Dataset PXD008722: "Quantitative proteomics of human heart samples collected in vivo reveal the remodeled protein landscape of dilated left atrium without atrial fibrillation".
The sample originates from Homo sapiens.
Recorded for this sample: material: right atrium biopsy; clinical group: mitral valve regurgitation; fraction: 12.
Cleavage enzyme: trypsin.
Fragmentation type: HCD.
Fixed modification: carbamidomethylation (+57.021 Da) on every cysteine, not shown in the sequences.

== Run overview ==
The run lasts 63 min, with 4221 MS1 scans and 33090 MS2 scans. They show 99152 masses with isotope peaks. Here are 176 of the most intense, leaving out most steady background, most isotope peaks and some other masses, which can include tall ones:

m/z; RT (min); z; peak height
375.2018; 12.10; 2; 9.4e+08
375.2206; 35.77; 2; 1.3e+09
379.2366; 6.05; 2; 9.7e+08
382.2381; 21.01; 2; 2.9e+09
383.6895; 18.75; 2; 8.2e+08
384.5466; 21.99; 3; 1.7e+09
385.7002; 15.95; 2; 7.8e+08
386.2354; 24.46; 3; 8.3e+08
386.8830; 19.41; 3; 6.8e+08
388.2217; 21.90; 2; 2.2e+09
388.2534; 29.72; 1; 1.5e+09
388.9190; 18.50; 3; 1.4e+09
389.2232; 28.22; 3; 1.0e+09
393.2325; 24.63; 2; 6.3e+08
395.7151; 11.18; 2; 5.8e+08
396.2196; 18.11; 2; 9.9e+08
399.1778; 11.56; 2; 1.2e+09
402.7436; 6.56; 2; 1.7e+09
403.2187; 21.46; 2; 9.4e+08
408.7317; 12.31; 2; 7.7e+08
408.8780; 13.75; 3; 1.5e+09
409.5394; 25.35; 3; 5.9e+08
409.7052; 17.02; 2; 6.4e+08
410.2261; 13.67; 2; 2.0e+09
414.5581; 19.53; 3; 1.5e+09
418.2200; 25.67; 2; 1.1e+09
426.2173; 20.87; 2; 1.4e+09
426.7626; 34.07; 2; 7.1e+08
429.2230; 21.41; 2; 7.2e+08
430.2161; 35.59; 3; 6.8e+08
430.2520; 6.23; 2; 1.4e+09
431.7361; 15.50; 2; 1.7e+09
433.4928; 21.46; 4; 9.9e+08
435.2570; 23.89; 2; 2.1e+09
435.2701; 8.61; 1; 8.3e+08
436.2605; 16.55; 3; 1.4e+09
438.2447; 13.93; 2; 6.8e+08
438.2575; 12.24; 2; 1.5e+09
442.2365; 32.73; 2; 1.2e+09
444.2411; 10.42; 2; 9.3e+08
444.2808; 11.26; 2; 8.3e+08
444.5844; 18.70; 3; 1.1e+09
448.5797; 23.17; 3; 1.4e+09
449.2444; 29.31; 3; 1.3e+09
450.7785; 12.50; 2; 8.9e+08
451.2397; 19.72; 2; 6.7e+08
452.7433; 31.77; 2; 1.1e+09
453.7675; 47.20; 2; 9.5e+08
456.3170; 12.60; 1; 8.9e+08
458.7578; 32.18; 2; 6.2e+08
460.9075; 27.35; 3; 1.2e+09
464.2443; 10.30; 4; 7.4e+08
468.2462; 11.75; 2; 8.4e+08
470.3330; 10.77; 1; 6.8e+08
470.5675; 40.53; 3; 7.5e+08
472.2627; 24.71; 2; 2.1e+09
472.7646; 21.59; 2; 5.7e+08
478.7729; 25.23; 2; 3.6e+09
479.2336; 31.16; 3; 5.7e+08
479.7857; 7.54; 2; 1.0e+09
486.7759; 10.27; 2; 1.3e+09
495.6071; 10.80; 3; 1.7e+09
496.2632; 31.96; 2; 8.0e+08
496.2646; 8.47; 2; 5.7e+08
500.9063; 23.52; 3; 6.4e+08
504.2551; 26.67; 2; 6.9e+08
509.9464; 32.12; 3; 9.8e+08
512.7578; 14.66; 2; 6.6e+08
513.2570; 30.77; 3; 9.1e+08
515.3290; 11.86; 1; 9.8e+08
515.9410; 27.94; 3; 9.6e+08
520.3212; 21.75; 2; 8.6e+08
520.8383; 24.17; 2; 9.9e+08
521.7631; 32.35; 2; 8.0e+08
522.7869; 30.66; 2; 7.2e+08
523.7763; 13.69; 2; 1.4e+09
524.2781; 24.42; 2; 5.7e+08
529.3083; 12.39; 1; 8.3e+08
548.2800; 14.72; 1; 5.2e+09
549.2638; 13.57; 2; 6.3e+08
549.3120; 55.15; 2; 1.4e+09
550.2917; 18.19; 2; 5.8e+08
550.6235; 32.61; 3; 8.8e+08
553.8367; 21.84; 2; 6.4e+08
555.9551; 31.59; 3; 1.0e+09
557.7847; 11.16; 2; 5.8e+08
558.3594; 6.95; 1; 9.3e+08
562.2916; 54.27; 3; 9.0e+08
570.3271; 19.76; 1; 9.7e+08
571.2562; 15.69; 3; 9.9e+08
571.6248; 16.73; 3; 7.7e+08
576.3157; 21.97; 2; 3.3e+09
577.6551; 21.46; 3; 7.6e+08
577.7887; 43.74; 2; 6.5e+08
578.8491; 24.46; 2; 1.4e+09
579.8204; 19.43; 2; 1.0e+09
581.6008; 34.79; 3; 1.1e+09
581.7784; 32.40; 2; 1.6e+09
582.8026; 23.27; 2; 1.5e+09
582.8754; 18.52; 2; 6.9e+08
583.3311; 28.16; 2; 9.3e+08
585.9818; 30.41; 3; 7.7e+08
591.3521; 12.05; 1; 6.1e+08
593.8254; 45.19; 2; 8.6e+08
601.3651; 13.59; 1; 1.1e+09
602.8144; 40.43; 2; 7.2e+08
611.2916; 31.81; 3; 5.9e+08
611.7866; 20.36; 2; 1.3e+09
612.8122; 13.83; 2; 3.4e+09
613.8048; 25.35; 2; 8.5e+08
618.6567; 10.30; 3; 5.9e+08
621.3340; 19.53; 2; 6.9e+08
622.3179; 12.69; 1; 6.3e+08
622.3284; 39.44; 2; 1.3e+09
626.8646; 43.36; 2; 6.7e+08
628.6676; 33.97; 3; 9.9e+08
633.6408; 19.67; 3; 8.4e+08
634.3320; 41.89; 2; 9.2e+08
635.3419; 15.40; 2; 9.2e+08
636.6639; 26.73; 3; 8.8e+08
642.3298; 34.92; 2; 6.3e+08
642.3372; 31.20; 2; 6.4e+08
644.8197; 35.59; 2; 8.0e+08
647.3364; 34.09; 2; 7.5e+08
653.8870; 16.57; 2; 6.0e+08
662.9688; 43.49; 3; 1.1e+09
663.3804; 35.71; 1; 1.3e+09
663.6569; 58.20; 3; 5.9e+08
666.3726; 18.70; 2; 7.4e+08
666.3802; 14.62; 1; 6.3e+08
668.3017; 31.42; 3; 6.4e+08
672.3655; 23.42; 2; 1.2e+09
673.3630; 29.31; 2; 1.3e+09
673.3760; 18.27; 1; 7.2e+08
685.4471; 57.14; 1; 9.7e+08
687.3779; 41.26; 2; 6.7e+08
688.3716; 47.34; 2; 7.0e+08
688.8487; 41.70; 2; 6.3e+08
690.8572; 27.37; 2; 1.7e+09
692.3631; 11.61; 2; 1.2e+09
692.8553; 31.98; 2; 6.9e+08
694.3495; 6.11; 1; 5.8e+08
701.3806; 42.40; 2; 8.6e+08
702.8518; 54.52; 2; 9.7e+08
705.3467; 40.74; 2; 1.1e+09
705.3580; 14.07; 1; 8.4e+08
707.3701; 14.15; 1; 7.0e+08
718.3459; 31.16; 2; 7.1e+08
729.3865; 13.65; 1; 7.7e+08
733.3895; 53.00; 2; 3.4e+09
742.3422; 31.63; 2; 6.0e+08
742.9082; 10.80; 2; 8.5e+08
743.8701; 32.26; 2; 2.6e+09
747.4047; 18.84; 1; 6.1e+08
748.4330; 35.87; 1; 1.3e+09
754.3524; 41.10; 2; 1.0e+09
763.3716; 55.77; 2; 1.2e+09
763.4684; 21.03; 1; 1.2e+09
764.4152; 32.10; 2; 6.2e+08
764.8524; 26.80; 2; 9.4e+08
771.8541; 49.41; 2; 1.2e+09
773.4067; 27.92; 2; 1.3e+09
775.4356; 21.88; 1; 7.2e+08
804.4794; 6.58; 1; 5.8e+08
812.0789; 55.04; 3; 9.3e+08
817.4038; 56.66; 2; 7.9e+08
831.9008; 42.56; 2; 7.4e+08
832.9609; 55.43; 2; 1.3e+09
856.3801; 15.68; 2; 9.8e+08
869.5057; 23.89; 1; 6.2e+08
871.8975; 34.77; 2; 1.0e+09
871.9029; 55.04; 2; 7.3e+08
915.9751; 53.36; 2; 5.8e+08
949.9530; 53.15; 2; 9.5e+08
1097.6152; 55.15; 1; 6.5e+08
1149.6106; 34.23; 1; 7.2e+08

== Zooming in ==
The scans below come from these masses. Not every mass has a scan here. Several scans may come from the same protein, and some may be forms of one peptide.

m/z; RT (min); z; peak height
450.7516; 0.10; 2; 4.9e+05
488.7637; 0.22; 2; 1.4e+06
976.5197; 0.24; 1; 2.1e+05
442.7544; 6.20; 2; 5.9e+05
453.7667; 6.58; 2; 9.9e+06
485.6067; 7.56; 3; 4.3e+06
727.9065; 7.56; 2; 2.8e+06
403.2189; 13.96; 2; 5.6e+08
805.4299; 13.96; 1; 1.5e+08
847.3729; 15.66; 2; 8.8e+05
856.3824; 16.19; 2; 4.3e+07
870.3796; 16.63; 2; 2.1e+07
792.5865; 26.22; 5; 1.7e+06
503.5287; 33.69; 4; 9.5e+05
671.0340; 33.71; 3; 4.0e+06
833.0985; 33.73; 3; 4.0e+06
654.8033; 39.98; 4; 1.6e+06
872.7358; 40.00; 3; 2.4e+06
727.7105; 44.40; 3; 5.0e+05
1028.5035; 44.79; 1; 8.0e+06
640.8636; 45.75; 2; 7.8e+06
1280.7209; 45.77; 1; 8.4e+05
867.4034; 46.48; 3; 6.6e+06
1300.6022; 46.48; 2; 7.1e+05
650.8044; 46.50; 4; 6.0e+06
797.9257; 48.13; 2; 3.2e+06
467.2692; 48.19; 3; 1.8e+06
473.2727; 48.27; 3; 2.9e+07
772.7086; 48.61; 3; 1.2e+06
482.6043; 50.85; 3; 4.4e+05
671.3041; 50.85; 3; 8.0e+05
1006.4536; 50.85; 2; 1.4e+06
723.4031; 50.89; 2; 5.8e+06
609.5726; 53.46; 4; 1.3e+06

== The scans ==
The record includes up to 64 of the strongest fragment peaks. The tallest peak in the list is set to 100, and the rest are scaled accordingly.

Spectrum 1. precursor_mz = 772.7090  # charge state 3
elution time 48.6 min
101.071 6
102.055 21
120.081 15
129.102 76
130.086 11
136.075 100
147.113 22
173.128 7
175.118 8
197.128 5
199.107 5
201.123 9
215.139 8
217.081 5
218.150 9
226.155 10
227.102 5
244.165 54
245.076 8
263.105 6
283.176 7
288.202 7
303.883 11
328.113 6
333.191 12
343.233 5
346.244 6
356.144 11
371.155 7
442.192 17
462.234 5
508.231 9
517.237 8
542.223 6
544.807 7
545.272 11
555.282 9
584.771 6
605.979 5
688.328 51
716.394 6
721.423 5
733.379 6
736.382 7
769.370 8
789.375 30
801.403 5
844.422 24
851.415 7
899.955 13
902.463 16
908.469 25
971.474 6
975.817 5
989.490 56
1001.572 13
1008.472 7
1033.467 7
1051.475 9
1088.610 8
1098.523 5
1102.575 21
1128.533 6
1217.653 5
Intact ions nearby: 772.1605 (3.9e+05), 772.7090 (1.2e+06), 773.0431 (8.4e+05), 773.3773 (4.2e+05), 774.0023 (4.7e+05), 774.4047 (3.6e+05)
Identified fragments: 147.113: y1 | 333.191: y2 | 462.234: y3 | 688.328: y5 | 789.375: y6 | 902.463: y7 | 989.490: y8 | 1102.575: y9 | 1051.475: b10 | 129.102: y1-H2O | 130.086: y1-NH3 | 971.474: y8-H2O | 1033.467: b10-H2O | 517.237: b10-H2O++ | 101.071: a1 | 173.128: internal LS-CO | 197.128: internal LT-H2O | 199.107: internal TP | 201.123: internal LS | 215.139: internal LT | 227.102: internal PE | 356.144: internal PEQ(deam) | 542.223: internal PEQ(deam)W | 102.055: imm(E) | 136.075: imm(Y)
Peptide matches: {"QSNNKYAASSYLSLTPEQ(deam)WK": "good"}
Source protein: Immunoglobulin lambda-1 light chain (P0DOX8) (or a close relative)

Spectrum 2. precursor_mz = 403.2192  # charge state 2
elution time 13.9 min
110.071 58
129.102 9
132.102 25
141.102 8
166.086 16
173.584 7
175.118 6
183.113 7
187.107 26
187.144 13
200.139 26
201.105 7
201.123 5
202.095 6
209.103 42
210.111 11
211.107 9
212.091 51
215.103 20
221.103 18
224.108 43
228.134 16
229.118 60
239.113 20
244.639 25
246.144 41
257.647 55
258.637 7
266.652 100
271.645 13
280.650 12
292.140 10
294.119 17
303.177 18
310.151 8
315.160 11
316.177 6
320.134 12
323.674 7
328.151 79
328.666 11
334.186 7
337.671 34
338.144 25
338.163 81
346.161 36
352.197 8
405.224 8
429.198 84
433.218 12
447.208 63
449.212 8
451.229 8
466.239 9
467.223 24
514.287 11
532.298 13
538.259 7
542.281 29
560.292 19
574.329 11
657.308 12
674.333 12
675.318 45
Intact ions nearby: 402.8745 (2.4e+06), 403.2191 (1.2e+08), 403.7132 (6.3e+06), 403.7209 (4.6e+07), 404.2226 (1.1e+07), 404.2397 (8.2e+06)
Identified fragments: 132.102: y1 | 246.144: y2 | 209.103: b2 | 346.161: b3 | 447.208: b4 | 224.108: b4++ | 560.292: b5 | 280.650: b5++ | 674.333: b6 | 337.671: b6++ | 228.134: y2-H2O | 229.118: y2-NH3 | 328.151: b3-H2O | 429.198: b4-H2O | 215.103: b4-H2O++ | 542.281: b5-H2O | 271.645: b5-H2O++ | 657.308: b6-NH3 | 328.666: b6-H2O++ | 532.298: a5 | 221.103: internal HT-H2O | 239.113: internal HT | 292.140: internal AHT-H2O | 310.151: internal AHT | 334.186: internal HTI-H2O | 352.197: internal HTI | 466.239: internal HTIN | 110.071: imm(H)
Peptide matches: {"HAHTINL": "good"}
Source protein: LIM domain-binding protein 3 (LDB3, O75112)

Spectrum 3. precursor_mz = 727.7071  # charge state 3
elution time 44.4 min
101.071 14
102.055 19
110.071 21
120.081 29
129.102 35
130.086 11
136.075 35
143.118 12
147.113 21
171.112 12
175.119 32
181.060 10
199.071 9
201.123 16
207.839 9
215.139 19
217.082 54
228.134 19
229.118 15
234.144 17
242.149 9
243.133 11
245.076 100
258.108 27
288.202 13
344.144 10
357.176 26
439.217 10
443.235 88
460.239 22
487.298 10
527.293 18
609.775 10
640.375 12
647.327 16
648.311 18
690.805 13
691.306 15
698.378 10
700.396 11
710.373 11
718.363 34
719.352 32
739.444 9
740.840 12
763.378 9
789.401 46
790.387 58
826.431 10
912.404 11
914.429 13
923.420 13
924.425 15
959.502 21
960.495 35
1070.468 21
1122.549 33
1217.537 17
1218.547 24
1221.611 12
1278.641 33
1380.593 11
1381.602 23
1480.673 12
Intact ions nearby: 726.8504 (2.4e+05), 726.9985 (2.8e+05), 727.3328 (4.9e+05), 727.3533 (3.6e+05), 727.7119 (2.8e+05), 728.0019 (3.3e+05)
Identified fragments: 175.119: y1 | 648.311: y5 | 719.352: y6 | 790.387: y7 | 960.495: y9 | 763.378: y16++ | 258.108: b3 | 1122.549: b13 | 1221.611: b14 | 1278.641: b15 | 101.071: a2 | 242.149: internal GLA | 102.055: imm(E) | 110.071: imm(H)
Peptide matches: {"AGESVLVHGASGGVGLAACQ(deam)IAR": "speculative"}
Source protein: Quinone oxidoreductase (CRYZ, Q08257), if the peptide is right

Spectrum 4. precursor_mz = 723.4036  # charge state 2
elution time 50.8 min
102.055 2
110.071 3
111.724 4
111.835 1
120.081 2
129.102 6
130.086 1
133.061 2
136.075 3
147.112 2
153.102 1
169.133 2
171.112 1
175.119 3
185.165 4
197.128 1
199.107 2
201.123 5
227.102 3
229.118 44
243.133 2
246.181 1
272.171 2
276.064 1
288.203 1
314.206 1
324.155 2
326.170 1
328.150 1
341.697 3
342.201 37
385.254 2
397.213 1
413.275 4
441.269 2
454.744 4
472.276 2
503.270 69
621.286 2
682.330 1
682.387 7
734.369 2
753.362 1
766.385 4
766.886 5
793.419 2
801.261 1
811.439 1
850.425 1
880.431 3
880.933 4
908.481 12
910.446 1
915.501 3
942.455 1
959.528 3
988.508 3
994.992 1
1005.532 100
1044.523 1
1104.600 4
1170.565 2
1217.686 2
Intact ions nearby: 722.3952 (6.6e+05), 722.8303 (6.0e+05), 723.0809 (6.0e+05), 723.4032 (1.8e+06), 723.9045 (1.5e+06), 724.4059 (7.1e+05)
Identified fragments: 175.119: y1 | 272.171: y2 | 385.254: y3 | 682.387: y6 | 341.697: y6++ | 908.481: y8 | 454.744: y8++ | 1005.532: y9 | 503.270: y9++ | 1104.600: y10 | 1217.686: y11 | 229.118: b2 | 342.201: b3 | 441.269: b4 | 793.419: y7-H2O | 397.213: y7-H2O++ | 988.508: y9-NH3 | 201.123: a2 | 314.206: a3 | 413.275: a4 | 169.133: internal VP-CO | 197.128: internal VP | 199.107: internal PT(fo)-CO | 227.102: internal PT(fo) | 243.133: internal EL | 324.155: internal PPT(fo) | 621.286: internal PPT(fo)PAE | 102.055: imm(E)
Peptide matches: {"VELVPPT(fo)PAEIPR": "good"}
Source protein: ATP synthase F(0) complex subunit g, mitochondrial (ATP5MG, O75964) (or a close relative)

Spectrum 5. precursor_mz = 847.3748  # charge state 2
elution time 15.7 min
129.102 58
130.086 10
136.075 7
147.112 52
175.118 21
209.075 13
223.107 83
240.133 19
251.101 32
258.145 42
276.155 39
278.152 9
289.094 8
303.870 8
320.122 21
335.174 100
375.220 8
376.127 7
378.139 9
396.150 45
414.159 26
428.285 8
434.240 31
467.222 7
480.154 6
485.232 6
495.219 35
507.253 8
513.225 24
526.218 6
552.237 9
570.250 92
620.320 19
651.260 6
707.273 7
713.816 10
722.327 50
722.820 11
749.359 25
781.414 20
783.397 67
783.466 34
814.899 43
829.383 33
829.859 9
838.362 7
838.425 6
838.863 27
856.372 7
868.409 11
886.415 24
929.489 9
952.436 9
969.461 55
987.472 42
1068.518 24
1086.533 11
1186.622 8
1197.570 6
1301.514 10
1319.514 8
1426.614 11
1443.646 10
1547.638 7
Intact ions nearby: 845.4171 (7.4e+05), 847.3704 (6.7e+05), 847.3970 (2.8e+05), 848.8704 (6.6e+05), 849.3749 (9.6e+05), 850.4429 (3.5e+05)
Identified fragments: 147.112: y1 | 276.155: y2 | 375.220: y3 | 620.320: y6 | 749.359: y7 | 886.415: y8 | 987.472: y9 | 1086.533: y10 | 1443.646: y13 | 722.327: y13++ | 251.101: b2 | 320.122: b3 | 480.154: b4 | 707.273: b6 | 1319.514: b12 | 1547.638: b14 | 129.102: y1-H2O | 130.086: y1-NH3 | 258.145: y2-H2O | 868.409: y8-H2O | 969.461: y9-H2O | 485.232: y9-H2O++ | 1068.518: y10-H2O | 1197.570: y11-NH3 | 1426.614: y13-NH3 | 713.816: y13-NH3++ | 1301.514: b12-H2O | 651.260: b12-H2O++ | 223.107: a2 | 838.362: precursor-H2O++ | 838.863: precursor-NH3++ | 289.094: internal CQ | 467.222: internal VTHE | 136.075: imm(Y)
Peptide matches: {"SYS(-h2o)CQVTHEGSTVEK": "tentative", "SYSCQVT(-h2o)HEGSTVEK": "tentative"}
Positional isomers that this scan does not fully resolve.
Source protein: Immunoglobulin lambda-1 light chain (P0DOX8) (or a close relative)

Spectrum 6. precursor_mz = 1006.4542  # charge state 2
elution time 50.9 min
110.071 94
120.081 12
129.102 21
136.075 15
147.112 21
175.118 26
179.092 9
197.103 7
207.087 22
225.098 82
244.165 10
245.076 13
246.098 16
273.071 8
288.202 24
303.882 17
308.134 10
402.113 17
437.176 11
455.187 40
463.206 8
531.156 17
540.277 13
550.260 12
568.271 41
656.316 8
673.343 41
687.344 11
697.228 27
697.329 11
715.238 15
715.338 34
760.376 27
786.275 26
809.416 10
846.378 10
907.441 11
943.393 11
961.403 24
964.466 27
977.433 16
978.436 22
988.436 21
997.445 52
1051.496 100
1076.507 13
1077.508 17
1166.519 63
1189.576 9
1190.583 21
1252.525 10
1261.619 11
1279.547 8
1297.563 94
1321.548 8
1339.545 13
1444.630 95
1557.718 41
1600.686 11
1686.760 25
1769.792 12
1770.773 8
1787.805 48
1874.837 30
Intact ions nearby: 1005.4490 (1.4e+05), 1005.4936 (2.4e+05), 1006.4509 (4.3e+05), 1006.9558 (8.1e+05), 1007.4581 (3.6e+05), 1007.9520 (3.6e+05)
Identified fragments: 175.118: y1 | 463.206: y3 | 673.343: y5 | 760.376: y6 | 907.441: y7 | 964.466: y8 | 1051.496: y9 | 1166.519: y10 | 1297.563: y11 | 1444.630: y12 | 1557.718: y13 | 1686.760: y14 | 1787.805: y15 | 1874.837: y16 | 225.098: b2 | 455.187: b4 | 568.271: b5 | 715.338: b6 | 846.378: b7 | 961.403: b8 | 1252.525: b11 | 656.316: y5-NH3 | 1279.547: y11-H2O | 1769.792: y15-H2O | 1770.773: y15-NH3 | 207.087: b2-H2O | 308.134: b3-H2O | 437.176: b4-H2O | 550.260: b5-H2O | 697.329: b6-H2O | 943.393: b8-H2O | 1321.548: b12-H2O | 197.103: a2 | 540.277: a5 | 687.344: a6 | 997.445: precursor-H2O++ | 110.071: imm(H) | 120.081: imm(F)
Peptide matches: {"HSTELFMDSGFSPLCQR": "firm"}
Source protein: Acetyl-CoA carboxylase 2 (ACACB, O00763)

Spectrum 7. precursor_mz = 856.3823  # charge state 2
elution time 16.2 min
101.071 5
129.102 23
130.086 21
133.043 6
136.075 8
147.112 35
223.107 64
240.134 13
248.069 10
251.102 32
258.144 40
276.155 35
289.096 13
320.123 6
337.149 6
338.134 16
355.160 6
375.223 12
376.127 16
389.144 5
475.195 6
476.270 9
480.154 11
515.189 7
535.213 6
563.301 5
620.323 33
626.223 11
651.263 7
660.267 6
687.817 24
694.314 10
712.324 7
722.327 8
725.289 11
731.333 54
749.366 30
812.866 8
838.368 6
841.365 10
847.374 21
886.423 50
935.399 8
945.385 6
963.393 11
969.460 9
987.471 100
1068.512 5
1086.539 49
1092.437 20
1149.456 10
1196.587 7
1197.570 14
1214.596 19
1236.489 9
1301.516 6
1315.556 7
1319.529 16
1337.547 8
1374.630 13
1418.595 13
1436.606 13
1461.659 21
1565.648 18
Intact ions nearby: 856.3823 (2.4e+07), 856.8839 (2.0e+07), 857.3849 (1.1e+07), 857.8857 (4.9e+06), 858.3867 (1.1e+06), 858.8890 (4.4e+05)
Identified fragments: 147.112: y1 | 276.155: y2 | 375.223: y3 | 476.270: y4 | 563.301: y5 | 620.323: y6 | 749.366: y7 | 886.423: y8 | 987.471: y9 | 1086.539: y10 | 1214.596: y11 | 1374.630: y12 | 687.817: y12++ | 1461.659: y13 | 731.333: y13++ | 812.866: y14++ | 251.102: b2 | 338.134: b3 | 626.223: b5 | 725.289: b6 | 963.393: b8 | 1092.437: b9 | 1149.456: b10 | 1236.489: b11 | 1337.547: b12 | 1436.606: b13 | 1565.648: b14 | 129.102: y1-H2O | 130.086: y1-NH3 | 258.144: y2-H2O | 969.460: y9-H2O | 1196.587: y11-H2O | 1197.570: y11-NH3 | 722.327: y13-H2O++ | 320.123: b3-H2O | 480.154: b4-H2O | 945.385: b8-H2O | 1319.529: b12-H2O | 660.267: b12-H2O++ | 1418.595: b13-H2O | 223.107: a2 | 935.399: a8 | 847.374: precursor-H2O++ | 248.069: internal SC | 289.096: internal CQ | 376.127: internal SCQ | 475.195: internal SCQV | 101.071: imm(Q) | 133.043: imm(C(cam)) | 136.075: imm(Y)
Peptide matches: {"SYSCQVTHEGSTVEK": "firm"}
Source protein: Immunoglobulin lambda-1 light chain (P0DOX8) (or a close relative)

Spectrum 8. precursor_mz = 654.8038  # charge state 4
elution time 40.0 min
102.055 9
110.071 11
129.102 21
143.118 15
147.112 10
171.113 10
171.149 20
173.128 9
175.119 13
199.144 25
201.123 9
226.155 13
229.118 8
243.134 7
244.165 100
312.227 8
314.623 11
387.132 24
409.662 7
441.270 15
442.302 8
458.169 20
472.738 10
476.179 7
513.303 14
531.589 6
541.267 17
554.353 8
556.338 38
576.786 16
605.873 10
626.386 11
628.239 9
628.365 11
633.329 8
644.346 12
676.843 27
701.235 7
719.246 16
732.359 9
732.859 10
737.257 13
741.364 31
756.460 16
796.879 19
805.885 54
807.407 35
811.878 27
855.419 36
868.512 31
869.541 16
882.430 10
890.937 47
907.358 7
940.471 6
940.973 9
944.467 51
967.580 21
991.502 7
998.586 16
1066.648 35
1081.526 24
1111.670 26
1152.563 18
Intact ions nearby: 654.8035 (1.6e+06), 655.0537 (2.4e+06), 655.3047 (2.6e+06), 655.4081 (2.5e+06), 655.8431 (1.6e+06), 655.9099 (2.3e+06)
Identified fragments: 175.119: y1 | 644.346: y5 | 807.407: y6 | 944.467: y7 | 472.738: y7++ | 1081.526: y8 | 541.267: y8++ | 1152.563: y9 | 576.786: y9++ | 633.329: y10++ | 676.843: y11++ | 741.364: y12++ | 805.885: y13++ | 855.419: y14++ | 890.937: y15++ | 940.471: y16++ | 476.179: b5 | 737.257: b7 | 907.358: b9 | 732.359: y12-H2O++ | 796.879: y13-H2O++ | 882.430: y15-NH3++ | 387.132: b4-H2O | 458.169: b5-H2O | 719.246: b7-H2O | 102.055: a1 | 143.118: internal VA-CO | 171.113: internal VA | 173.128: internal TV-CO | 201.123: internal TV | 229.118: internal VE | 110.071: imm(H) | 732.859: y12-H2O++ iso1 | 940.973: y16++ iso1
Peptide matches: {"EGAM(ox)ACTVAVEESIAHHYNNQIR": "firm"}
Source protein: NADPH-dependent 3-demethoxyubiquinone 3-hydroxylase, mitochondrial (COQ7, Q99807)
Likely interfering peptide: VVLELKADVVPK/2 at m/z 655.41, with 147.112: y1 | 199.144: b2 | 244.165: y2 | 312.227: b3 | 441.270: b4 | 442.302: y4 | 554.353: b5 | 628.365: y6 | 756.460: y7 | 868.512: b8 | 869.541: y8 | 967.580: b9 | 998.586: y9 | 1066.648: b10 | 1111.670: y10

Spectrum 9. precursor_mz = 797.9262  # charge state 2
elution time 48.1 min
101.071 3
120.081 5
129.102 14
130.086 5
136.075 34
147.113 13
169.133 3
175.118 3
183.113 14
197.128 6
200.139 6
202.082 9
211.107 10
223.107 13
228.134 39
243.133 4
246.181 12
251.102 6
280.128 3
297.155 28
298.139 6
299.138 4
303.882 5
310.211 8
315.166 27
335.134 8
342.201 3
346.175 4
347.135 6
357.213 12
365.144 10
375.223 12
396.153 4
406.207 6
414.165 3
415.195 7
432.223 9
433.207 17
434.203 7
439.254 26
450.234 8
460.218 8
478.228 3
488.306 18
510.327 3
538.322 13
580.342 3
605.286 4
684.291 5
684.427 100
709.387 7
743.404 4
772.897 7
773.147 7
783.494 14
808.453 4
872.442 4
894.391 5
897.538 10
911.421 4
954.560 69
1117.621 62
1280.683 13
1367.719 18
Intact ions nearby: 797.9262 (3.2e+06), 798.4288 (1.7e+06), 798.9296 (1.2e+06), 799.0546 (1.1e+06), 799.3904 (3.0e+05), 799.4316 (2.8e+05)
Identified fragments: 147.113: y1 | 246.181: y2 | 375.223: y3 | 488.306: y4 | 684.427: y6 | 783.494: y7 | 897.538: y8 | 954.560: y9 | 1117.621: y10 | 1280.683: y11 | 1367.719: y12 | 228.134: b2 | 315.166: b3 | 478.228: b4 | 911.421: b8 | 129.102: y1-H2O | 130.086: y1-NH3 | 357.213: y3-H2O | 211.107: b2-NH3 | 297.155: b3-H2O | 298.139: b3-NH3 | 460.218: b4-H2O | 894.391: b8-NH3 | 200.139: a2 | 450.234: a4 | 169.133: internal VP-CO | 197.128: internal VP | 202.082: internal NS | 223.107: internal SY-CO | 243.133: internal IE | 251.102: internal SY | 310.211: internal PVI | 335.134: internal YGN | 342.201: internal VIE | 347.135: internal NSY-H2O | 365.144: internal NSY | 396.153: internal SYY-H2O | 414.165: internal SYY | 434.203: internal YGNV | 439.254: internal PVIE | 538.322: internal PVIEV | 136.075: imm(Y)
Peptide matches: {"LNSYYGNVPVIEVK": "firm"}
Source protein: Putative pre-mRNA-splicing factor ATP-dependent RNA helicase DHX32 (DHX32, Q7L7V1)

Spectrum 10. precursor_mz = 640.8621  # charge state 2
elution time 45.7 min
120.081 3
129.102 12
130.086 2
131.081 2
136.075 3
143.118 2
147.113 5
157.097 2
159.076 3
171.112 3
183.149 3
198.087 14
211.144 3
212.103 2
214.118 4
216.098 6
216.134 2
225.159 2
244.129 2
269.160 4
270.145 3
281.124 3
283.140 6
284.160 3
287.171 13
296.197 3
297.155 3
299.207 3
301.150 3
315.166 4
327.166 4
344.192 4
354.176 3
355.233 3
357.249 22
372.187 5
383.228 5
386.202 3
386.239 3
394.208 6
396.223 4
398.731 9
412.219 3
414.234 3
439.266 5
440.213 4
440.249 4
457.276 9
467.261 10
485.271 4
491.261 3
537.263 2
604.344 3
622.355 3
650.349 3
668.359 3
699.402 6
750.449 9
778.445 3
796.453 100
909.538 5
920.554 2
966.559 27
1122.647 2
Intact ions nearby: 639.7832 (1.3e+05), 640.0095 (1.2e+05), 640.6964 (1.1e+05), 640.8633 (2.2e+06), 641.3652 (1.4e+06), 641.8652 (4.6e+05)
Identified fragments: 147.113: y1 | 357.249: y3 | 699.402: y7 | 796.453: y8 | 398.731: y8++ | 909.538: y9 | 966.559: y10 | 1122.647: y12 | 159.076: b2 | 216.098: b3 | 315.166: b4 | 372.187: b5 | 485.271: b6 | 129.102: y1-H2O | 130.086: y1-NH3 | 778.445: y8-H2O | 198.087: b3-H2O | 297.155: b4-H2O | 354.176: b5-H2O | 467.261: b6-H2O | 131.081: a2 | 287.171: a4 | 344.192: a5 | 457.276: a6 | 143.118: internal GL-CO | 157.097: internal GV | 171.112: internal GL | 183.149: internal LP-CO | 211.144: internal LP | 212.103: internal PGG | 214.118: internal GVG | 244.129: internal SGV | 301.150: internal SGVG | 440.213: internal PGGS(fo)L | 537.263: internal PGGS(fo)LP
Peptide matches: {"ASGVGLPGGS(fo)LPIK": "good"}
Source protein: LIM domain-binding protein 3 (LDB3, O75112)

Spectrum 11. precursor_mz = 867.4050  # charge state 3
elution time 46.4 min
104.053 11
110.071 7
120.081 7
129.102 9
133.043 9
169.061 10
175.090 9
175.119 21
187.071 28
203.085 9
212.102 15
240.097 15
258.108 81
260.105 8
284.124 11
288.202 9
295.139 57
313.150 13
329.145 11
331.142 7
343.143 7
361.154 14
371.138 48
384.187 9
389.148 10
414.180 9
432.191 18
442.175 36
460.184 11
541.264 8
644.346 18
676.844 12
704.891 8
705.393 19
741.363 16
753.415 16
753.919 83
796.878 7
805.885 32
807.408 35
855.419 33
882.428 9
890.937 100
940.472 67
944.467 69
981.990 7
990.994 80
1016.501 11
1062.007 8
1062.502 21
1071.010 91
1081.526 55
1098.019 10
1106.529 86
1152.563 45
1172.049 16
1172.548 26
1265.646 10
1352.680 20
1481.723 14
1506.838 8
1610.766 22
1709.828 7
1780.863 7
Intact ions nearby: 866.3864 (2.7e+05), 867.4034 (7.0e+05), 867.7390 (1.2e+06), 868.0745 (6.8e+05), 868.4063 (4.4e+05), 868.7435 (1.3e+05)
Against scan 8, this peptide measures about 15.99 Da lighter. Recurring here: that scan's y8++, y9, y11++, y12++, y13++, y14++, y15++ and y16++. Shifted by that mass: scan 8's b5 to 460.184.
Identified fragments: 175.119: y1 | 288.202: y2 | 644.346: y5 | 807.408: y6 | 944.467: y7 | 1081.526: y8 | 541.264: y8++ | 1152.563: y9 | 1265.646: y10 | 1352.680: y11 | 676.844: y11++ | 1481.723: y12 | 741.363: y12++ | 1610.766: y13 | 805.885: y13++ | 1709.828: y14 | 855.419: y14++ | 1780.863: y15 | 890.937: y15++ | 940.472: y16++ | 990.994: y17++ | 1071.010: y18++ | 1106.529: y19++ | 1172.049: y20++ | 187.071: b2 | 258.108: b3 | 389.148: b4 | 460.184: b5 | 796.878: y13-H2O++ | 882.428: y15-NH3++ | 981.990: y17-H2O++ | 1062.007: y18-H2O++ | 1062.502: y18-NH3++ | 1098.019: y19-NH3++ | 169.061: b2-H2O | 240.097: b3-H2O | 371.138: b4-H2O | 442.175: b5-H2O | 361.154: a4 | 432.191: a5 | 175.090: internal AM-CO | 203.085: internal AM | 260.105: internal GAM | 331.142: internal GAMA | 104.053: imm(M) | 110.071: imm(H) | 133.043: imm(C(cam)) | 1172.548: y20++ iso1
Peptide matches: {"EGAMACTVAVEESIAHHYNNQIR": "firm"}
Source protein: NADPH-dependent 3-demethoxyubiquinone 3-hydroxylase, mitochondrial (COQ7, Q99807)

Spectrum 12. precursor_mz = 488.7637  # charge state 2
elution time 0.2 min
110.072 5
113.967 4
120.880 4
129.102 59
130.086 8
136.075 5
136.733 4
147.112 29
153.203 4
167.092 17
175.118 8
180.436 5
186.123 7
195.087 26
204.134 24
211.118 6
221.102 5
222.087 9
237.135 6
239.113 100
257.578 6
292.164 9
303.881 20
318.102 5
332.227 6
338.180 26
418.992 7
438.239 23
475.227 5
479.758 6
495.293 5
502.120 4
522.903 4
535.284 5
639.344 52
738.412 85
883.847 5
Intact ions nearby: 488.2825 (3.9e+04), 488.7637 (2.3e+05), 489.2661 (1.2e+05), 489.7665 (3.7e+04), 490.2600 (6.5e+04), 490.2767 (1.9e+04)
Identified fragments: 147.112: y1 | 204.134: y2 | 332.227: y3 | 495.293: y4 | 639.344: y6 | 738.412: y7 | 438.239: y8++ | 239.113: b2 | 338.180: b3 | 129.102: y1-H2O | 130.086: y1-NH3 | 186.123: y2-H2O | 221.102: b2-H2O | 211.118: a2 | 479.758: precursor-H2O++ | 237.135: internal HV | 292.164: internal YK | 110.072: imm(H) | 136.075: imm(Y)
Peptide matches: {"THVGSYKGK": "firm"}
Source protein: G-rich sequence factor 1 (GRSF1, Q12849)

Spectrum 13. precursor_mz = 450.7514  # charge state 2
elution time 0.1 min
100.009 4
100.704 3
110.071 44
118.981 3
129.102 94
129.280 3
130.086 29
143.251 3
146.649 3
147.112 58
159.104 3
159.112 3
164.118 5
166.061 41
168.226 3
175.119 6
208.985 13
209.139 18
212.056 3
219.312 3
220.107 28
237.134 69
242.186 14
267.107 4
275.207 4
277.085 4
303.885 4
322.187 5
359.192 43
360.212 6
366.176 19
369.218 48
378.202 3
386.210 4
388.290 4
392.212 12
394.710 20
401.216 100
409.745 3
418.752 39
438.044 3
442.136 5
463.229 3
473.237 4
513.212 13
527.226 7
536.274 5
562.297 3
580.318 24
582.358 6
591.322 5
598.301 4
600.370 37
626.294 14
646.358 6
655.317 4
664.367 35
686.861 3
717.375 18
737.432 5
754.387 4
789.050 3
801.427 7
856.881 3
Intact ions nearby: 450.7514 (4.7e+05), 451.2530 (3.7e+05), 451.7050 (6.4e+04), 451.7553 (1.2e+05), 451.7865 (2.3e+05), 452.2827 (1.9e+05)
Identified fragments: 147.112: y1 | 275.207: y2 | 388.290: y3 | 664.367: y5 | 801.427: y6 | 401.216: y6++ | 237.134: b2 | 366.176: b3 | 513.212: b4 | 626.294: b5 | 754.387: b6 | 129.102: y1-H2O | 130.086: y1-NH3 | 600.370: y5-CH4SO | 646.358: y5-H2O | 737.432: y6-CH4SO | 369.218: y6-CH4SO++ | 392.212: y6-H2O++ | 562.297: b5-CH4SO | 209.139: a2 | 598.301: a5 | 418.752: precursor-CH4SO++ | 242.186: internal LK | 267.107: internal HE | 277.085: internal EM(ox) | 527.226: internal HEM(ox)L | 110.071: imm(H)
Peptide matches: {"VHEM(ox)LKK": "firm"}
Source protein: NudC domain-containing protein 3 (NUDCD3, Q8IVD9)

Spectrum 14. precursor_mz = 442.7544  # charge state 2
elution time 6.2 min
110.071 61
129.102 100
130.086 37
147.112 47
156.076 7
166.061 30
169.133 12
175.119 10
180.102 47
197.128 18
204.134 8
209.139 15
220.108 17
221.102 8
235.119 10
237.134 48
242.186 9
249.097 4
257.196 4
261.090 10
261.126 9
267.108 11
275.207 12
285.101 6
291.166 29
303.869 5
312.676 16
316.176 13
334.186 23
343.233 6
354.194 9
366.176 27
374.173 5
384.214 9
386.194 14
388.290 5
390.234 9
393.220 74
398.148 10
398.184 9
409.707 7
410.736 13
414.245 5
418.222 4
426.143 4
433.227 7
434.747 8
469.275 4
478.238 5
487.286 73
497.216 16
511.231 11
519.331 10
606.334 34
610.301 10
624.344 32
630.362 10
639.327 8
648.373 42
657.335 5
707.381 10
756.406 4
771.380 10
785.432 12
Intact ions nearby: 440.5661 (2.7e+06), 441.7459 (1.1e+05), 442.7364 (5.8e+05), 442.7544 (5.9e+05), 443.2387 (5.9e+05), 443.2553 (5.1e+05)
Compared with scan 13, the neutral mass is about 15.99 Da lighter. Shared peaks include scan 13's b2, b3, y1, y2 and y3. Moved by the same mass, divided by the ion's charge: scan 13's b4 to 497.216, b5 to 610.301, y5 to 648.373, y6 to 785.432, y6++ to 393.220.
Identified fragments: 147.112: y1 | 275.207: y2 | 388.290: y3 | 519.331: y4 | 648.373: y5 | 785.432: y6 | 393.220: y6++ | 237.134: b2 | 366.176: b3 | 497.216: b4 | 610.301: b5 | 129.102: y1-H2O | 130.086: y1-NH3 | 257.196: y2-H2O | 630.362: y5-H2O | 316.176: y5-NH3++ | 384.214: y6-H2O++ | 209.139: a2 | 374.173: internal EML | 398.148: internal HEM | 511.231: internal HEML | 110.071: imm(H)
Peptide matches: {"VHEMLKK": "firm"}
Source protein: NudC domain-containing protein 3 (NUDCD3, Q8IVD9)

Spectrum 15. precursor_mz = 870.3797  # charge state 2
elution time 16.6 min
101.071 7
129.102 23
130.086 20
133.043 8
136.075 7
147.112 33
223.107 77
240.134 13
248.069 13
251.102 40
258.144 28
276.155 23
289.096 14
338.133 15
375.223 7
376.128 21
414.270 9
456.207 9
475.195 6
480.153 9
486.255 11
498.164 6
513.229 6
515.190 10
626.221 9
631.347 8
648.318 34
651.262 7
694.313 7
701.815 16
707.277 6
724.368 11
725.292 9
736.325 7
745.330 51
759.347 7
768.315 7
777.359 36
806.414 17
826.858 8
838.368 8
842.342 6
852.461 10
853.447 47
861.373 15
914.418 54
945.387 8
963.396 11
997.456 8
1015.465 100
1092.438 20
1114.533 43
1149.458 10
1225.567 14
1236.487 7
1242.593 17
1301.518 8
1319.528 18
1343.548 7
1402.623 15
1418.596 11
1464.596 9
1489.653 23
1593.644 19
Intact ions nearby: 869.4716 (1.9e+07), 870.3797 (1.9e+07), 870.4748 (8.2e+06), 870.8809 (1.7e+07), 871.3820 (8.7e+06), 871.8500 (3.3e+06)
Against scan 7, the neutral mass is about 27.99 Da heavier. The peaks in common include that scan's b6, b8, b9, b10, b11, y1, y2 and y3. Shifted by that mass: that scan's b13 to 1464.596, b14 to 1593.644, y6 to 648.318, y7 to 777.359, y8 to 914.418.
Identified fragments: 147.112: y1 | 276.155: y2 | 375.223: y3 | 648.318: y6 | 777.359: y7 | 914.418: y8 | 1015.465: y9 | 1114.533: y10 | 1242.593: y11 | 1402.623: y12 | 701.815: y12++ | 1489.653: y13 | 745.330: y13++ | 826.858: y14++ | 251.102: b2 | 338.133: b3 | 498.164: b4 | 626.221: b5 | 725.292: b6 | 963.396: b8 | 1092.438: b9 | 1149.458: b10 | 1236.487: b11 | 1464.596: b13 | 1593.644: b14 | 129.102: y1-H2O | 130.086: y1-NH3 | 258.144: y2-H2O | 486.255: y4-H2O | 759.347: y7-H2O | 997.456: y9-H2O | 1225.567: y11-NH3 | 736.325: y13-H2O++ | 480.153: b4-H2O | 707.277: b6-H2O | 945.387: b8-H2O | 223.107: a2 | 861.373: precursor-H2O++ | 248.069: internal SC | 289.096: internal CQ | 376.128: internal SCQ | 475.195: internal SCQV | 101.071: imm(Q) | 133.043: imm(C(cam)) | 136.075: imm(Y)
Peptide matches: {"SYSCQVTHEGST(fo)VEK": "fair", "SYSCQVTHEGS(fo)TVEK": "speculative"}
Positional isomers that this scan does not fully resolve.
Source protein: Immunoglobulin lambda-1 light chain (P0DOX8) (or a close relative)

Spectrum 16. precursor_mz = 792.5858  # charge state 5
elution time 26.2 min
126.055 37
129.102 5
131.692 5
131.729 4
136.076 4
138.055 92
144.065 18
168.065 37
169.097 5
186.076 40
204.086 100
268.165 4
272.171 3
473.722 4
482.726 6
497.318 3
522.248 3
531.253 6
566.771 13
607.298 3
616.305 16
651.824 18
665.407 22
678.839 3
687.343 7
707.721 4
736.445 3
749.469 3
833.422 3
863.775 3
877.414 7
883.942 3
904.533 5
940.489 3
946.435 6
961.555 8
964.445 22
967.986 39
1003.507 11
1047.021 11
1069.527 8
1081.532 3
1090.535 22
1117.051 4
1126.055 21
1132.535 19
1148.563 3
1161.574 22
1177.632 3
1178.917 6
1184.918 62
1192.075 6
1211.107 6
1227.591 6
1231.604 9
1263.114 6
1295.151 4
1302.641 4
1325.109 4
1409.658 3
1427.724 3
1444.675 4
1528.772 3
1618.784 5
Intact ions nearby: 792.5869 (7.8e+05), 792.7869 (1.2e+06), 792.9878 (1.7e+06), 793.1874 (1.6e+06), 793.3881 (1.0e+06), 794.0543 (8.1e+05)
Identified fragments: 272.171: y2 | 497.318: y4 | 665.407: y6 | 736.445: y7 | 904.533: y9 | 961.555: y10 | 1177.632: y12 | 1427.724: y14 | 1528.772: y15 | 833.422: y16++ | 883.942: y17++ | 967.986: y19++ | 1003.507: y20++ | 1047.021: y21++ | 1090.535: y22++ | 1126.055: y23++ | 1161.574: y24++ | 1211.107: y25++ | 1295.151: y27++ | 863.775: y27+++ | 877.414: b8 | 964.445: b9 | 482.726: b9++ | 531.253: b10++ | 1132.535: b11 | 566.771: b11++ | 1231.604: b12 | 616.305: b12++ | 1302.641: b13 | 651.824: b13++ | 687.343: b14++ | 1618.784: b17 | 1325.109: b27++ | 1444.675: b30++ | 1081.532: y22-H2O++ | 1117.051: y23-H2O++ | 946.435: b9-H2O | 473.722: b9-H2O++ | 522.248: b10-H2O++ | 607.298: b12-H2O++ | 138.055: HexNAc fragment oxonium | 144.065: HexNAc fragment oxonium | 168.065: HexNAc-2H2O oxonium | 186.076: HexNAc-H2O oxonium | 204.086: HexNAc oxonium | 1184.918: Y0+++ | 169.097: internal PA | 268.165: internal PAV | 136.076: imm(Y)
Peptide matches: {"SRPQASSYSPAVAASSAPATHTSYSEGPAAPAPKPR + O-linked sugar of composition HexNAc2 (+406.159 Da) (site open)": "good"}
Source protein: a variant or close relative of LIM domain-binding protein 3 (LDB3, O75112)

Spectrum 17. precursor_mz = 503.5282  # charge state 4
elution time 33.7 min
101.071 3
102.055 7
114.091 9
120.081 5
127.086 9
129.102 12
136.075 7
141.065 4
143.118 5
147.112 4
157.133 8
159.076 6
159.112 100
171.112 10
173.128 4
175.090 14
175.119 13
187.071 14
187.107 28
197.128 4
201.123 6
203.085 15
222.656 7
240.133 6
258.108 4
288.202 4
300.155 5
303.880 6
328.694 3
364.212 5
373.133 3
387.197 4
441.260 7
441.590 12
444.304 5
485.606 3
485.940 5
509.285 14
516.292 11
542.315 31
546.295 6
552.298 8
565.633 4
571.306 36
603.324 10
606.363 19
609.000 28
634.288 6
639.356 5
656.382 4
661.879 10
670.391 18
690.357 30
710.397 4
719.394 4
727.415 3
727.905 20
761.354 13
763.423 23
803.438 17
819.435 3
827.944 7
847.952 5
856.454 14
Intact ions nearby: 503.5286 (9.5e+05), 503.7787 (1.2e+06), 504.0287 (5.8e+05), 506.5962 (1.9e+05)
Identified fragments: 175.119: y1 | 288.202: y2 | 444.304: y3 | 222.656: y3++ | 656.382: y5 | 328.694: y5++ | 727.415: y6 | 364.212: y6++ | 542.315: y10++ | 606.363: y11++ | 670.391: y12++ | 727.905: y13++ | 485.606: y13+++ | 763.423: y14++ | 509.285: y14+++ | 827.944: y15++ | 552.298: y15+++ | 856.454: y16++ | 571.306: y16+++ | 609.000: y17+++ | 187.107: b2 | 639.356: y5-NH3 | 710.397: y6-NH3 | 661.879: y12-NH3++ | 719.394: y13-NH3++ | 819.435: y15-NH3++ | 159.112: a2 | 143.118: internal LG-CO | 159.076: internal GE-CO | 171.112: internal LG | 173.128: internal SL-CO | 187.071: internal GE | 201.123: internal SL | 258.108: internal GEA | 300.155: internal LGE | 373.133: internal GEAD | 101.071: imm(Q) | 102.055: imm(E) | 485.940: y13+++ iso1
Peptide matches: {"SVLGEADQKGSLVAPDRLR": "firm"}
Source protein: Alanine--tRNA ligase, cytoplasmic (AARS1, P49588)

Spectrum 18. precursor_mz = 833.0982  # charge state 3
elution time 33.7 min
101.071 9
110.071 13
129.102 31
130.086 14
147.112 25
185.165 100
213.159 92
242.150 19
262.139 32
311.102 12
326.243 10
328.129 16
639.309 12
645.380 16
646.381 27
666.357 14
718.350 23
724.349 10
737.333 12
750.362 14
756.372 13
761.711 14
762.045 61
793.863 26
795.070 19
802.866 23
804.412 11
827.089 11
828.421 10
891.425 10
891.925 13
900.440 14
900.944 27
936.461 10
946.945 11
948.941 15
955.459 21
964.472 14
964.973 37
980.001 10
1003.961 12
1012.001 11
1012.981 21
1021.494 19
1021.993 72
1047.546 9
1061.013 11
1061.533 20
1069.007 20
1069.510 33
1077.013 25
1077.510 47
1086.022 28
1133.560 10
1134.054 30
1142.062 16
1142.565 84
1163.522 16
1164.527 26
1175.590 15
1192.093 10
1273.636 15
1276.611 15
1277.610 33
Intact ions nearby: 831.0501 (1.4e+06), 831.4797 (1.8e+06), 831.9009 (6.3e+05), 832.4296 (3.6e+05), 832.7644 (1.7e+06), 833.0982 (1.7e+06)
Identified fragments: 147.112: y1 | 262.139: y2 | 718.350: y11++ | 900.944: y14++ | 936.461: y15++ | 964.973: y16++ | 1021.993: y17++ | 1086.022: y18++ | 724.349: y18+++ | 1142.565: y19++ | 762.045: y19+++ | 1192.093: y20++ | 795.070: y20+++ | 213.159: b2 | 326.243: b3 | 980.001: b17++ | 1061.533: b18++ | 1175.590: b20++ | 129.102: y1-H2O | 130.086: y1-NH3 | 891.925: y14-H2O++ | 1012.981: y17-H2O++ | 1077.013: y18-H2O++ | 1077.510: y18-NH3++ | 1133.560: y19-H2O++ | 1134.054: y19-NH3++ | 185.165: a2 | 827.089: precursor-NH3+++ | 242.150: internal LQ | 101.071: imm(Q) | 110.071: imm(H)
Peptide matches: {"IVLQNGAHEVFNHREVN(deam)YIDK via the M+1 peak": "tentative", "IVLQNGAHEVFN(deam)HREVNYIDK via the M+1 peak": "speculative", "IVLQN(deam)GAHEVFNHREVNYIDK via the M+1 peak": "speculative"}
Source protein: Quinone oxidoreductase (CRYZ, Q08257)

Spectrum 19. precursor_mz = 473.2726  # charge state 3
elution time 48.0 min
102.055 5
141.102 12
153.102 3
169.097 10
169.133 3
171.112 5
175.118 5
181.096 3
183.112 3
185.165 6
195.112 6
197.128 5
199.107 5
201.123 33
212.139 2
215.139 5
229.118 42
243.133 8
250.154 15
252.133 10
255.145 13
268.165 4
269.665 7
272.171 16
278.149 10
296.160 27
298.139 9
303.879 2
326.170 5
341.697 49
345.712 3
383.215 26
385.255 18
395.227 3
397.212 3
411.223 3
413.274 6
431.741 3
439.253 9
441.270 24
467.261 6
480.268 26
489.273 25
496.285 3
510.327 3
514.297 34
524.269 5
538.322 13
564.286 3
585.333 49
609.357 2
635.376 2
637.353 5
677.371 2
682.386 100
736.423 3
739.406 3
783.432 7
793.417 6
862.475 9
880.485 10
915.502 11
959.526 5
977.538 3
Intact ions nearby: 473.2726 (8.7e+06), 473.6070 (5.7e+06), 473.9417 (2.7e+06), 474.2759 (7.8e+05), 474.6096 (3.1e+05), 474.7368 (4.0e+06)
Relative to scan 4, this peptide measures about 28.00 Da lighter. Shared peaks include that scan's b2, b4, y1, y2, y3, y6 and y6++. Shifted by that mass, divided by the ion's charge: that scan's y8 to 880.485, y9 to 977.538, y9++ to 489.273.
Identified fragments: 175.118: y1 | 272.171: y2 | 385.255: y3 | 514.297: y4 | 585.333: y5 | 682.386: y6 | 341.697: y6++ | 783.432: y7 | 880.485: y8 | 977.538: y9 | 489.273: y9++ | 229.118: b2 | 441.270: b4 | 538.322: b5 | 635.376: b6 | 736.423: b7 | 255.145: y2-NH3 | 496.285: y4-H2O | 383.215: y7-H2O++ | 862.475: y8-H2O | 431.741: y8-H2O++ | 959.526: y9-H2O | 480.268: y9-H2O++ | 201.123: a2 | 413.274: a4 | 510.327: a5 | 141.102: internal PA-CO | 169.097: internal PA | 169.133: internal VP-CO | 171.112: internal PT-CO | 181.096: internal PT-H2O | 195.112: internal PP | 197.128: internal VP | 199.107: internal PT | 215.139: internal EL-CO | 243.133: internal EL | 278.149: internal PPT-H2O | 296.160: internal PPT | 298.139: internal PAE | 395.227: internal VPPT | 411.223: internal PAEI | 439.253: internal ELVP | 102.055: imm(E)
Peptide matches: {"VELVPPTPAEIPR": "firm"}
Source protein: ATP synthase F(0) complex subunit g, mitochondrial (ATP5MG, O75964) (or a close relative)

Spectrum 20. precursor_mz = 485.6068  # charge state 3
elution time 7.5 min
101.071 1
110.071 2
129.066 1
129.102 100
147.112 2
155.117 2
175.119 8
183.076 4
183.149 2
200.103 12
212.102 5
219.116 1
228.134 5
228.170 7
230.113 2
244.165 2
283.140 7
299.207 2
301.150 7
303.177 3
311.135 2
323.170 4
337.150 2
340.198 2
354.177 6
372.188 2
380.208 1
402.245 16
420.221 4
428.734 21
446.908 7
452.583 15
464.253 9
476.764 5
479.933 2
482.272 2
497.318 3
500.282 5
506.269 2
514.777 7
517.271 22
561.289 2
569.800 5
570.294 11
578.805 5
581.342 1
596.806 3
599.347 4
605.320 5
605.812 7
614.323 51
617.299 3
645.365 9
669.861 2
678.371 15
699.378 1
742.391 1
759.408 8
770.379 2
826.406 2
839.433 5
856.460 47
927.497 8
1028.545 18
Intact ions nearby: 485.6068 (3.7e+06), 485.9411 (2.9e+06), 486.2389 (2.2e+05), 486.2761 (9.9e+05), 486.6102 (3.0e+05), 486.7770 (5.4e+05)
Identified fragments: 175.119: y1 | 303.177: y2 | 402.245: y3 | 517.271: y4 | 645.365: y5 | 759.408: y6 | 380.208: y6++ | 856.460: y7 | 428.734: y7++ | 927.497: y8 | 464.253: y8++ | 1028.545: y9 | 514.777: y9++ | 578.805: y10++ | 614.323: y11++ | 678.371: y12++ | 452.583: y12+++ | 228.170: b2 | 299.207: b3 | 599.347: b6 | 839.433: y7-NH3 | 420.221: y7-NH3++ | 569.800: y10-H2O++ | 570.294: y10-NH3++ | 605.320: y11-H2O++ | 605.812: y11-NH3++ | 669.861: y12-NH3++ | 581.342: b6-H2O | 479.933: precursor-NH3+++ | 200.103: internal AQ | 212.102: internal PN | 228.134: internal VQ | 230.113: internal QT | 283.140: internal APN | 301.150: internal AQT | 340.198: internal PNK | 372.188: internal AQTA | 101.071: imm(Q)
Peptide matches: {"VKAQTAPNKDVQR": "firm"}
Source protein: Alanine--tRNA ligase, cytoplasmic (AARS1, P49588)

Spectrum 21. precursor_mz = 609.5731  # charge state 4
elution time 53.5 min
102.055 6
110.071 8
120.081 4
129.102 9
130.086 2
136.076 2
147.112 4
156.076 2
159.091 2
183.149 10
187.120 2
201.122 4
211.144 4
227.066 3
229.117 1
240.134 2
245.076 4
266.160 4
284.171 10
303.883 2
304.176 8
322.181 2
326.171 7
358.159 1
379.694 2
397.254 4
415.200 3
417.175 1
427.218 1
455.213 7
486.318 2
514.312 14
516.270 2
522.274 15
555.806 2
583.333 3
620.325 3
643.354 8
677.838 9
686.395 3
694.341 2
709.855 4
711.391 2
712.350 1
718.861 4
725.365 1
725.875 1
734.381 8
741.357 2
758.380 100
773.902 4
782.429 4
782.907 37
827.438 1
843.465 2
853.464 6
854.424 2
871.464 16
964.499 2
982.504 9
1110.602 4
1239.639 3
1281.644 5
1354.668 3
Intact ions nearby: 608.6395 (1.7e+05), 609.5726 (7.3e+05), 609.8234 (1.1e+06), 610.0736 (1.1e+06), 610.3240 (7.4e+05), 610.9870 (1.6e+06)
Identified fragments: 147.112: y1 | 284.171: y2 | 397.254: y3 | 583.333: y4 | 711.391: y5 | 782.429: y6 | 853.464: y7 | 982.504: y8 | 1110.602: y9 | 555.806: y9++ | 1239.639: y10 | 620.325: y10++ | 1354.668: y11 | 677.838: y11++ | 734.381: y12++ | 782.907: y13++ | 522.274: y13+++ | 304.176: b2 | 514.312: b4 | 643.354: b5 | 322.181: b5++ | 758.380: b6 | 379.694: b6++ | 871.464: b7 | 129.102: y1-H2O | 130.086: y1-NH3 | 266.160: y2-H2O | 964.499: y8-H2O | 725.875: y12-NH3++ | 773.902: y13-H2O++ | 741.357: b6-NH3 | 486.318: a4 | 843.465: a7 | 183.149: internal PL-CO | 201.122: internal DI-CO | 211.144: internal PL | 227.066: internal ED-H2O | 229.117: internal DI | 245.076: internal ED | 326.171: internal DIP | 358.159: internal LED | 455.213: internal PLED | 712.350: internal PLDEKE | 102.055: imm(E) | 110.071: imm(H) | 120.081: imm(F) | 159.091: imm(W)
Peptide matches: {"RFPLEDIPLDEKEAAQWLHK": "firm"}
Source protein: 1-acyl-sn-glycerol-3-phosphate acyltransferase gamma (AGPAT3, Q9NRZ7)

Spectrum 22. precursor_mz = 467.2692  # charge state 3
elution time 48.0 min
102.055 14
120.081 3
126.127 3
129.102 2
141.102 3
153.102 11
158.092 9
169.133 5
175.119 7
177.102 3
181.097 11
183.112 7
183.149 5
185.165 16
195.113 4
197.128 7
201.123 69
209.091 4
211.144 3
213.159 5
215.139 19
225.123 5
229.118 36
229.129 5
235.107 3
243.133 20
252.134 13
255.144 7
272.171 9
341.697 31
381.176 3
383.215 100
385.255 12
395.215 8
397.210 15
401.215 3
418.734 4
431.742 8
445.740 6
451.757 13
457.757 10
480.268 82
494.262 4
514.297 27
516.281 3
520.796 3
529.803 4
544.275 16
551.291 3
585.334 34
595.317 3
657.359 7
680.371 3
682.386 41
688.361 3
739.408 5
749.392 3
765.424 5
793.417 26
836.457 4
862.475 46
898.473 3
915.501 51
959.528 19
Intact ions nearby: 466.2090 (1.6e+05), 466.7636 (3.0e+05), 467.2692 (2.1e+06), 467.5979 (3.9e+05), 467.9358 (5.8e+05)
Compared with scan 19, this peptide measures about 18.01 Da lighter. Recurring here: scan 19's b2, y1, y2, y3, y4, y5, y6 and y6++. Moved by the same mass, divided by the ion's charge: that scan's y7 to 765.424, y8 to 862.475, y9 to 959.528, y9++ to 480.268.
Identified fragments: 175.119: y1 | 272.171: y2 | 385.255: y3 | 514.297: y4 | 585.334: y5 | 682.386: y6 | 341.697: y6++ | 765.424: y7 | 383.215: y7++ | 862.475: y8 | 431.742: y8++ | 959.528: y9 | 480.268: y9++ | 529.803: y10++ | 229.118: b2 | 158.092: y1-NH3 | 255.144: y2-NH3 | 520.796: y10-H2O++ | 201.123: a2 | 153.102: internal PT(-h2o)-CO | 169.133: internal VP-CO | 181.097: internal PT(-h2o) | 183.149: internal IP-CO | 185.165: internal LV-CO | 195.113: internal PP | 197.128: internal VP | 211.144: internal IP | 213.159: internal LV | 215.139: internal EL-CO | 225.123: internal EL-H2O | 243.133: internal EL | 252.134: internal T(-h2o)PA | 381.176: internal T(-h2o)PAE | 102.055: imm(E)
Peptide matches: {"VELVPPT(-h2o)PAEIPR": "good"}
Source protein: ATP synthase F(0) complex subunit g, mitochondrial (ATP5MG, O75964) (or a close relative)

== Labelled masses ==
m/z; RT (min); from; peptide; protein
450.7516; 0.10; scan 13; VHEM(ox)LKK; NUDCD3
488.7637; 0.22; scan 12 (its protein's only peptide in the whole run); THVGSYKGK; GRSF1 (rests on one peptide)
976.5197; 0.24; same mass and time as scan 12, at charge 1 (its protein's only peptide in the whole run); THVGSYKGK; GRSF1 (rests on one peptide)
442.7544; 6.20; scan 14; VHEMLKK; NUDCD3
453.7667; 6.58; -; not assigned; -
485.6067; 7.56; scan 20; VKAQTAPNKDVQR; AARS1
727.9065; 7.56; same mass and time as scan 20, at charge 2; VKAQTAPNKDVQR; AARS1
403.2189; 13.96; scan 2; HAHTINL; LDB3
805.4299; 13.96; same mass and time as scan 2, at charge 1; HAHTINL; LDB3
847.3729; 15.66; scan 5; SYS(-h2o)CQVTHEGSTVEK (site uncertain); Immunoglobulin lambda-1 light chain (P0DOX8) (or a close relative)
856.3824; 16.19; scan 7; SYSCQVTHEGSTVEK; Immunoglobulin lambda-1 light chain (P0DOX8) (or a close relative)
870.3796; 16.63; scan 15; SYSCQVTHEGST(fo)VEK (site uncertain); Immunoglobulin lambda-1 light chain (P0DOX8) (or a close relative)
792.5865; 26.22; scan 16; SRPQASSYSPAVAASSAPATHTSYSEGPAAPAPKPR plus O-linked sugar of composition HexNAc2 (+406.159 Da), site not determined; a variant or close relative of LDB3
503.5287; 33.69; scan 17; SVLGEADQKGSLVAPDRLR; AARS1
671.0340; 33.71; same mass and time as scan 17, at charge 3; SVLGEADQKGSLVAPDRLR; AARS1
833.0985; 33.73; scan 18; IVLQNGAHEVFNHREVN(deam)YIDK via the M+1 peak (uncertain); CRYZ
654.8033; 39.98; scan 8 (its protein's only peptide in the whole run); EGAM(ox)ACTVAVEESIAHHYNNQIR; COQ7 (rests on one peptide)
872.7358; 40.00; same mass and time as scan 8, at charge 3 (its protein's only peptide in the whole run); EGAM(ox)ACTVAVEESIAHHYNNQIR; COQ7 (rests on one peptide)
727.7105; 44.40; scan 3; AGESVLVHGASGGVGLAACQ(deam)IAR (only a guess); CRYZ, if the peptide is right
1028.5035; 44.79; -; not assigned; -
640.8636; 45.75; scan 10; ASGVGLPGGS(fo)LPIK; LDB3
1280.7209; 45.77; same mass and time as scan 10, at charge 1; ASGVGLPGGS(fo)LPIK; LDB3
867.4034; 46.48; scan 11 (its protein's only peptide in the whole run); EGAMACTVAVEESIAHHYNNQIR; COQ7 (rests on one peptide)
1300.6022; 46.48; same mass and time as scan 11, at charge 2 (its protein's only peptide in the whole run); EGAMACTVAVEESIAHHYNNQIR; COQ7 (rests on one peptide)
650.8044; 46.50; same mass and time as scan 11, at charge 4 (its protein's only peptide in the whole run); EGAMACTVAVEESIAHHYNNQIR; COQ7 (rests on one peptide)
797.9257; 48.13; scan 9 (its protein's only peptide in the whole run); LNSYYGNVPVIEVK; DHX32 (rests on one peptide)
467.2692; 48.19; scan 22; VELVPPT(-h2o)PAEIPR; ATP5MG (or a close relative)
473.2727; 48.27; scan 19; VELVPPTPAEIPR; ATP5MG (or a close relative)
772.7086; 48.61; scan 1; QSNNKYAASSYLSLTPEQ(deam)WK; Immunoglobulin lambda-1 light chain (P0DOX8) (or a close relative)
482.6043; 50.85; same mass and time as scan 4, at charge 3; VELVPPT(fo)PAEIPR; ATP5MG (or a close relative)
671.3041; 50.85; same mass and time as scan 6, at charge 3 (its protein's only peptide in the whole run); HSTELFMDSGFSPLCQR; ACACB (rests on one peptide)
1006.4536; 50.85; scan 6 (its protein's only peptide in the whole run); HSTELFMDSGFSPLCQR; ACACB (rests on one peptide)
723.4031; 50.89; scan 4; VELVPPT(fo)PAEIPR; ATP5MG (or a close relative)
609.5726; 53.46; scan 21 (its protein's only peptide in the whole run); RFPLEDIPLDEKEAAQWLHK; AGPAT3 (rests on one peptide)

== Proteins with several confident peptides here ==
- Scans 1, 5, 7 and 15: 2 peptides of Immunoglobulin lambda-1 light chain (P0DOX8). These scans cover residues 171-190 and 194-208 of its 216 residues. Each could also come from a close relative.
- Scans 2, 10 and 16: 3 peptides of LIM domain-binding protein 3 (LDB3, O75112) or of its close relatives.
- Scans 17 and 20: 2 peptides of Alanine--tRNA ligase, cytoplasmic (AARS1, P49588). These scans cover residues 617-635 and 781-793 of its 968 residues.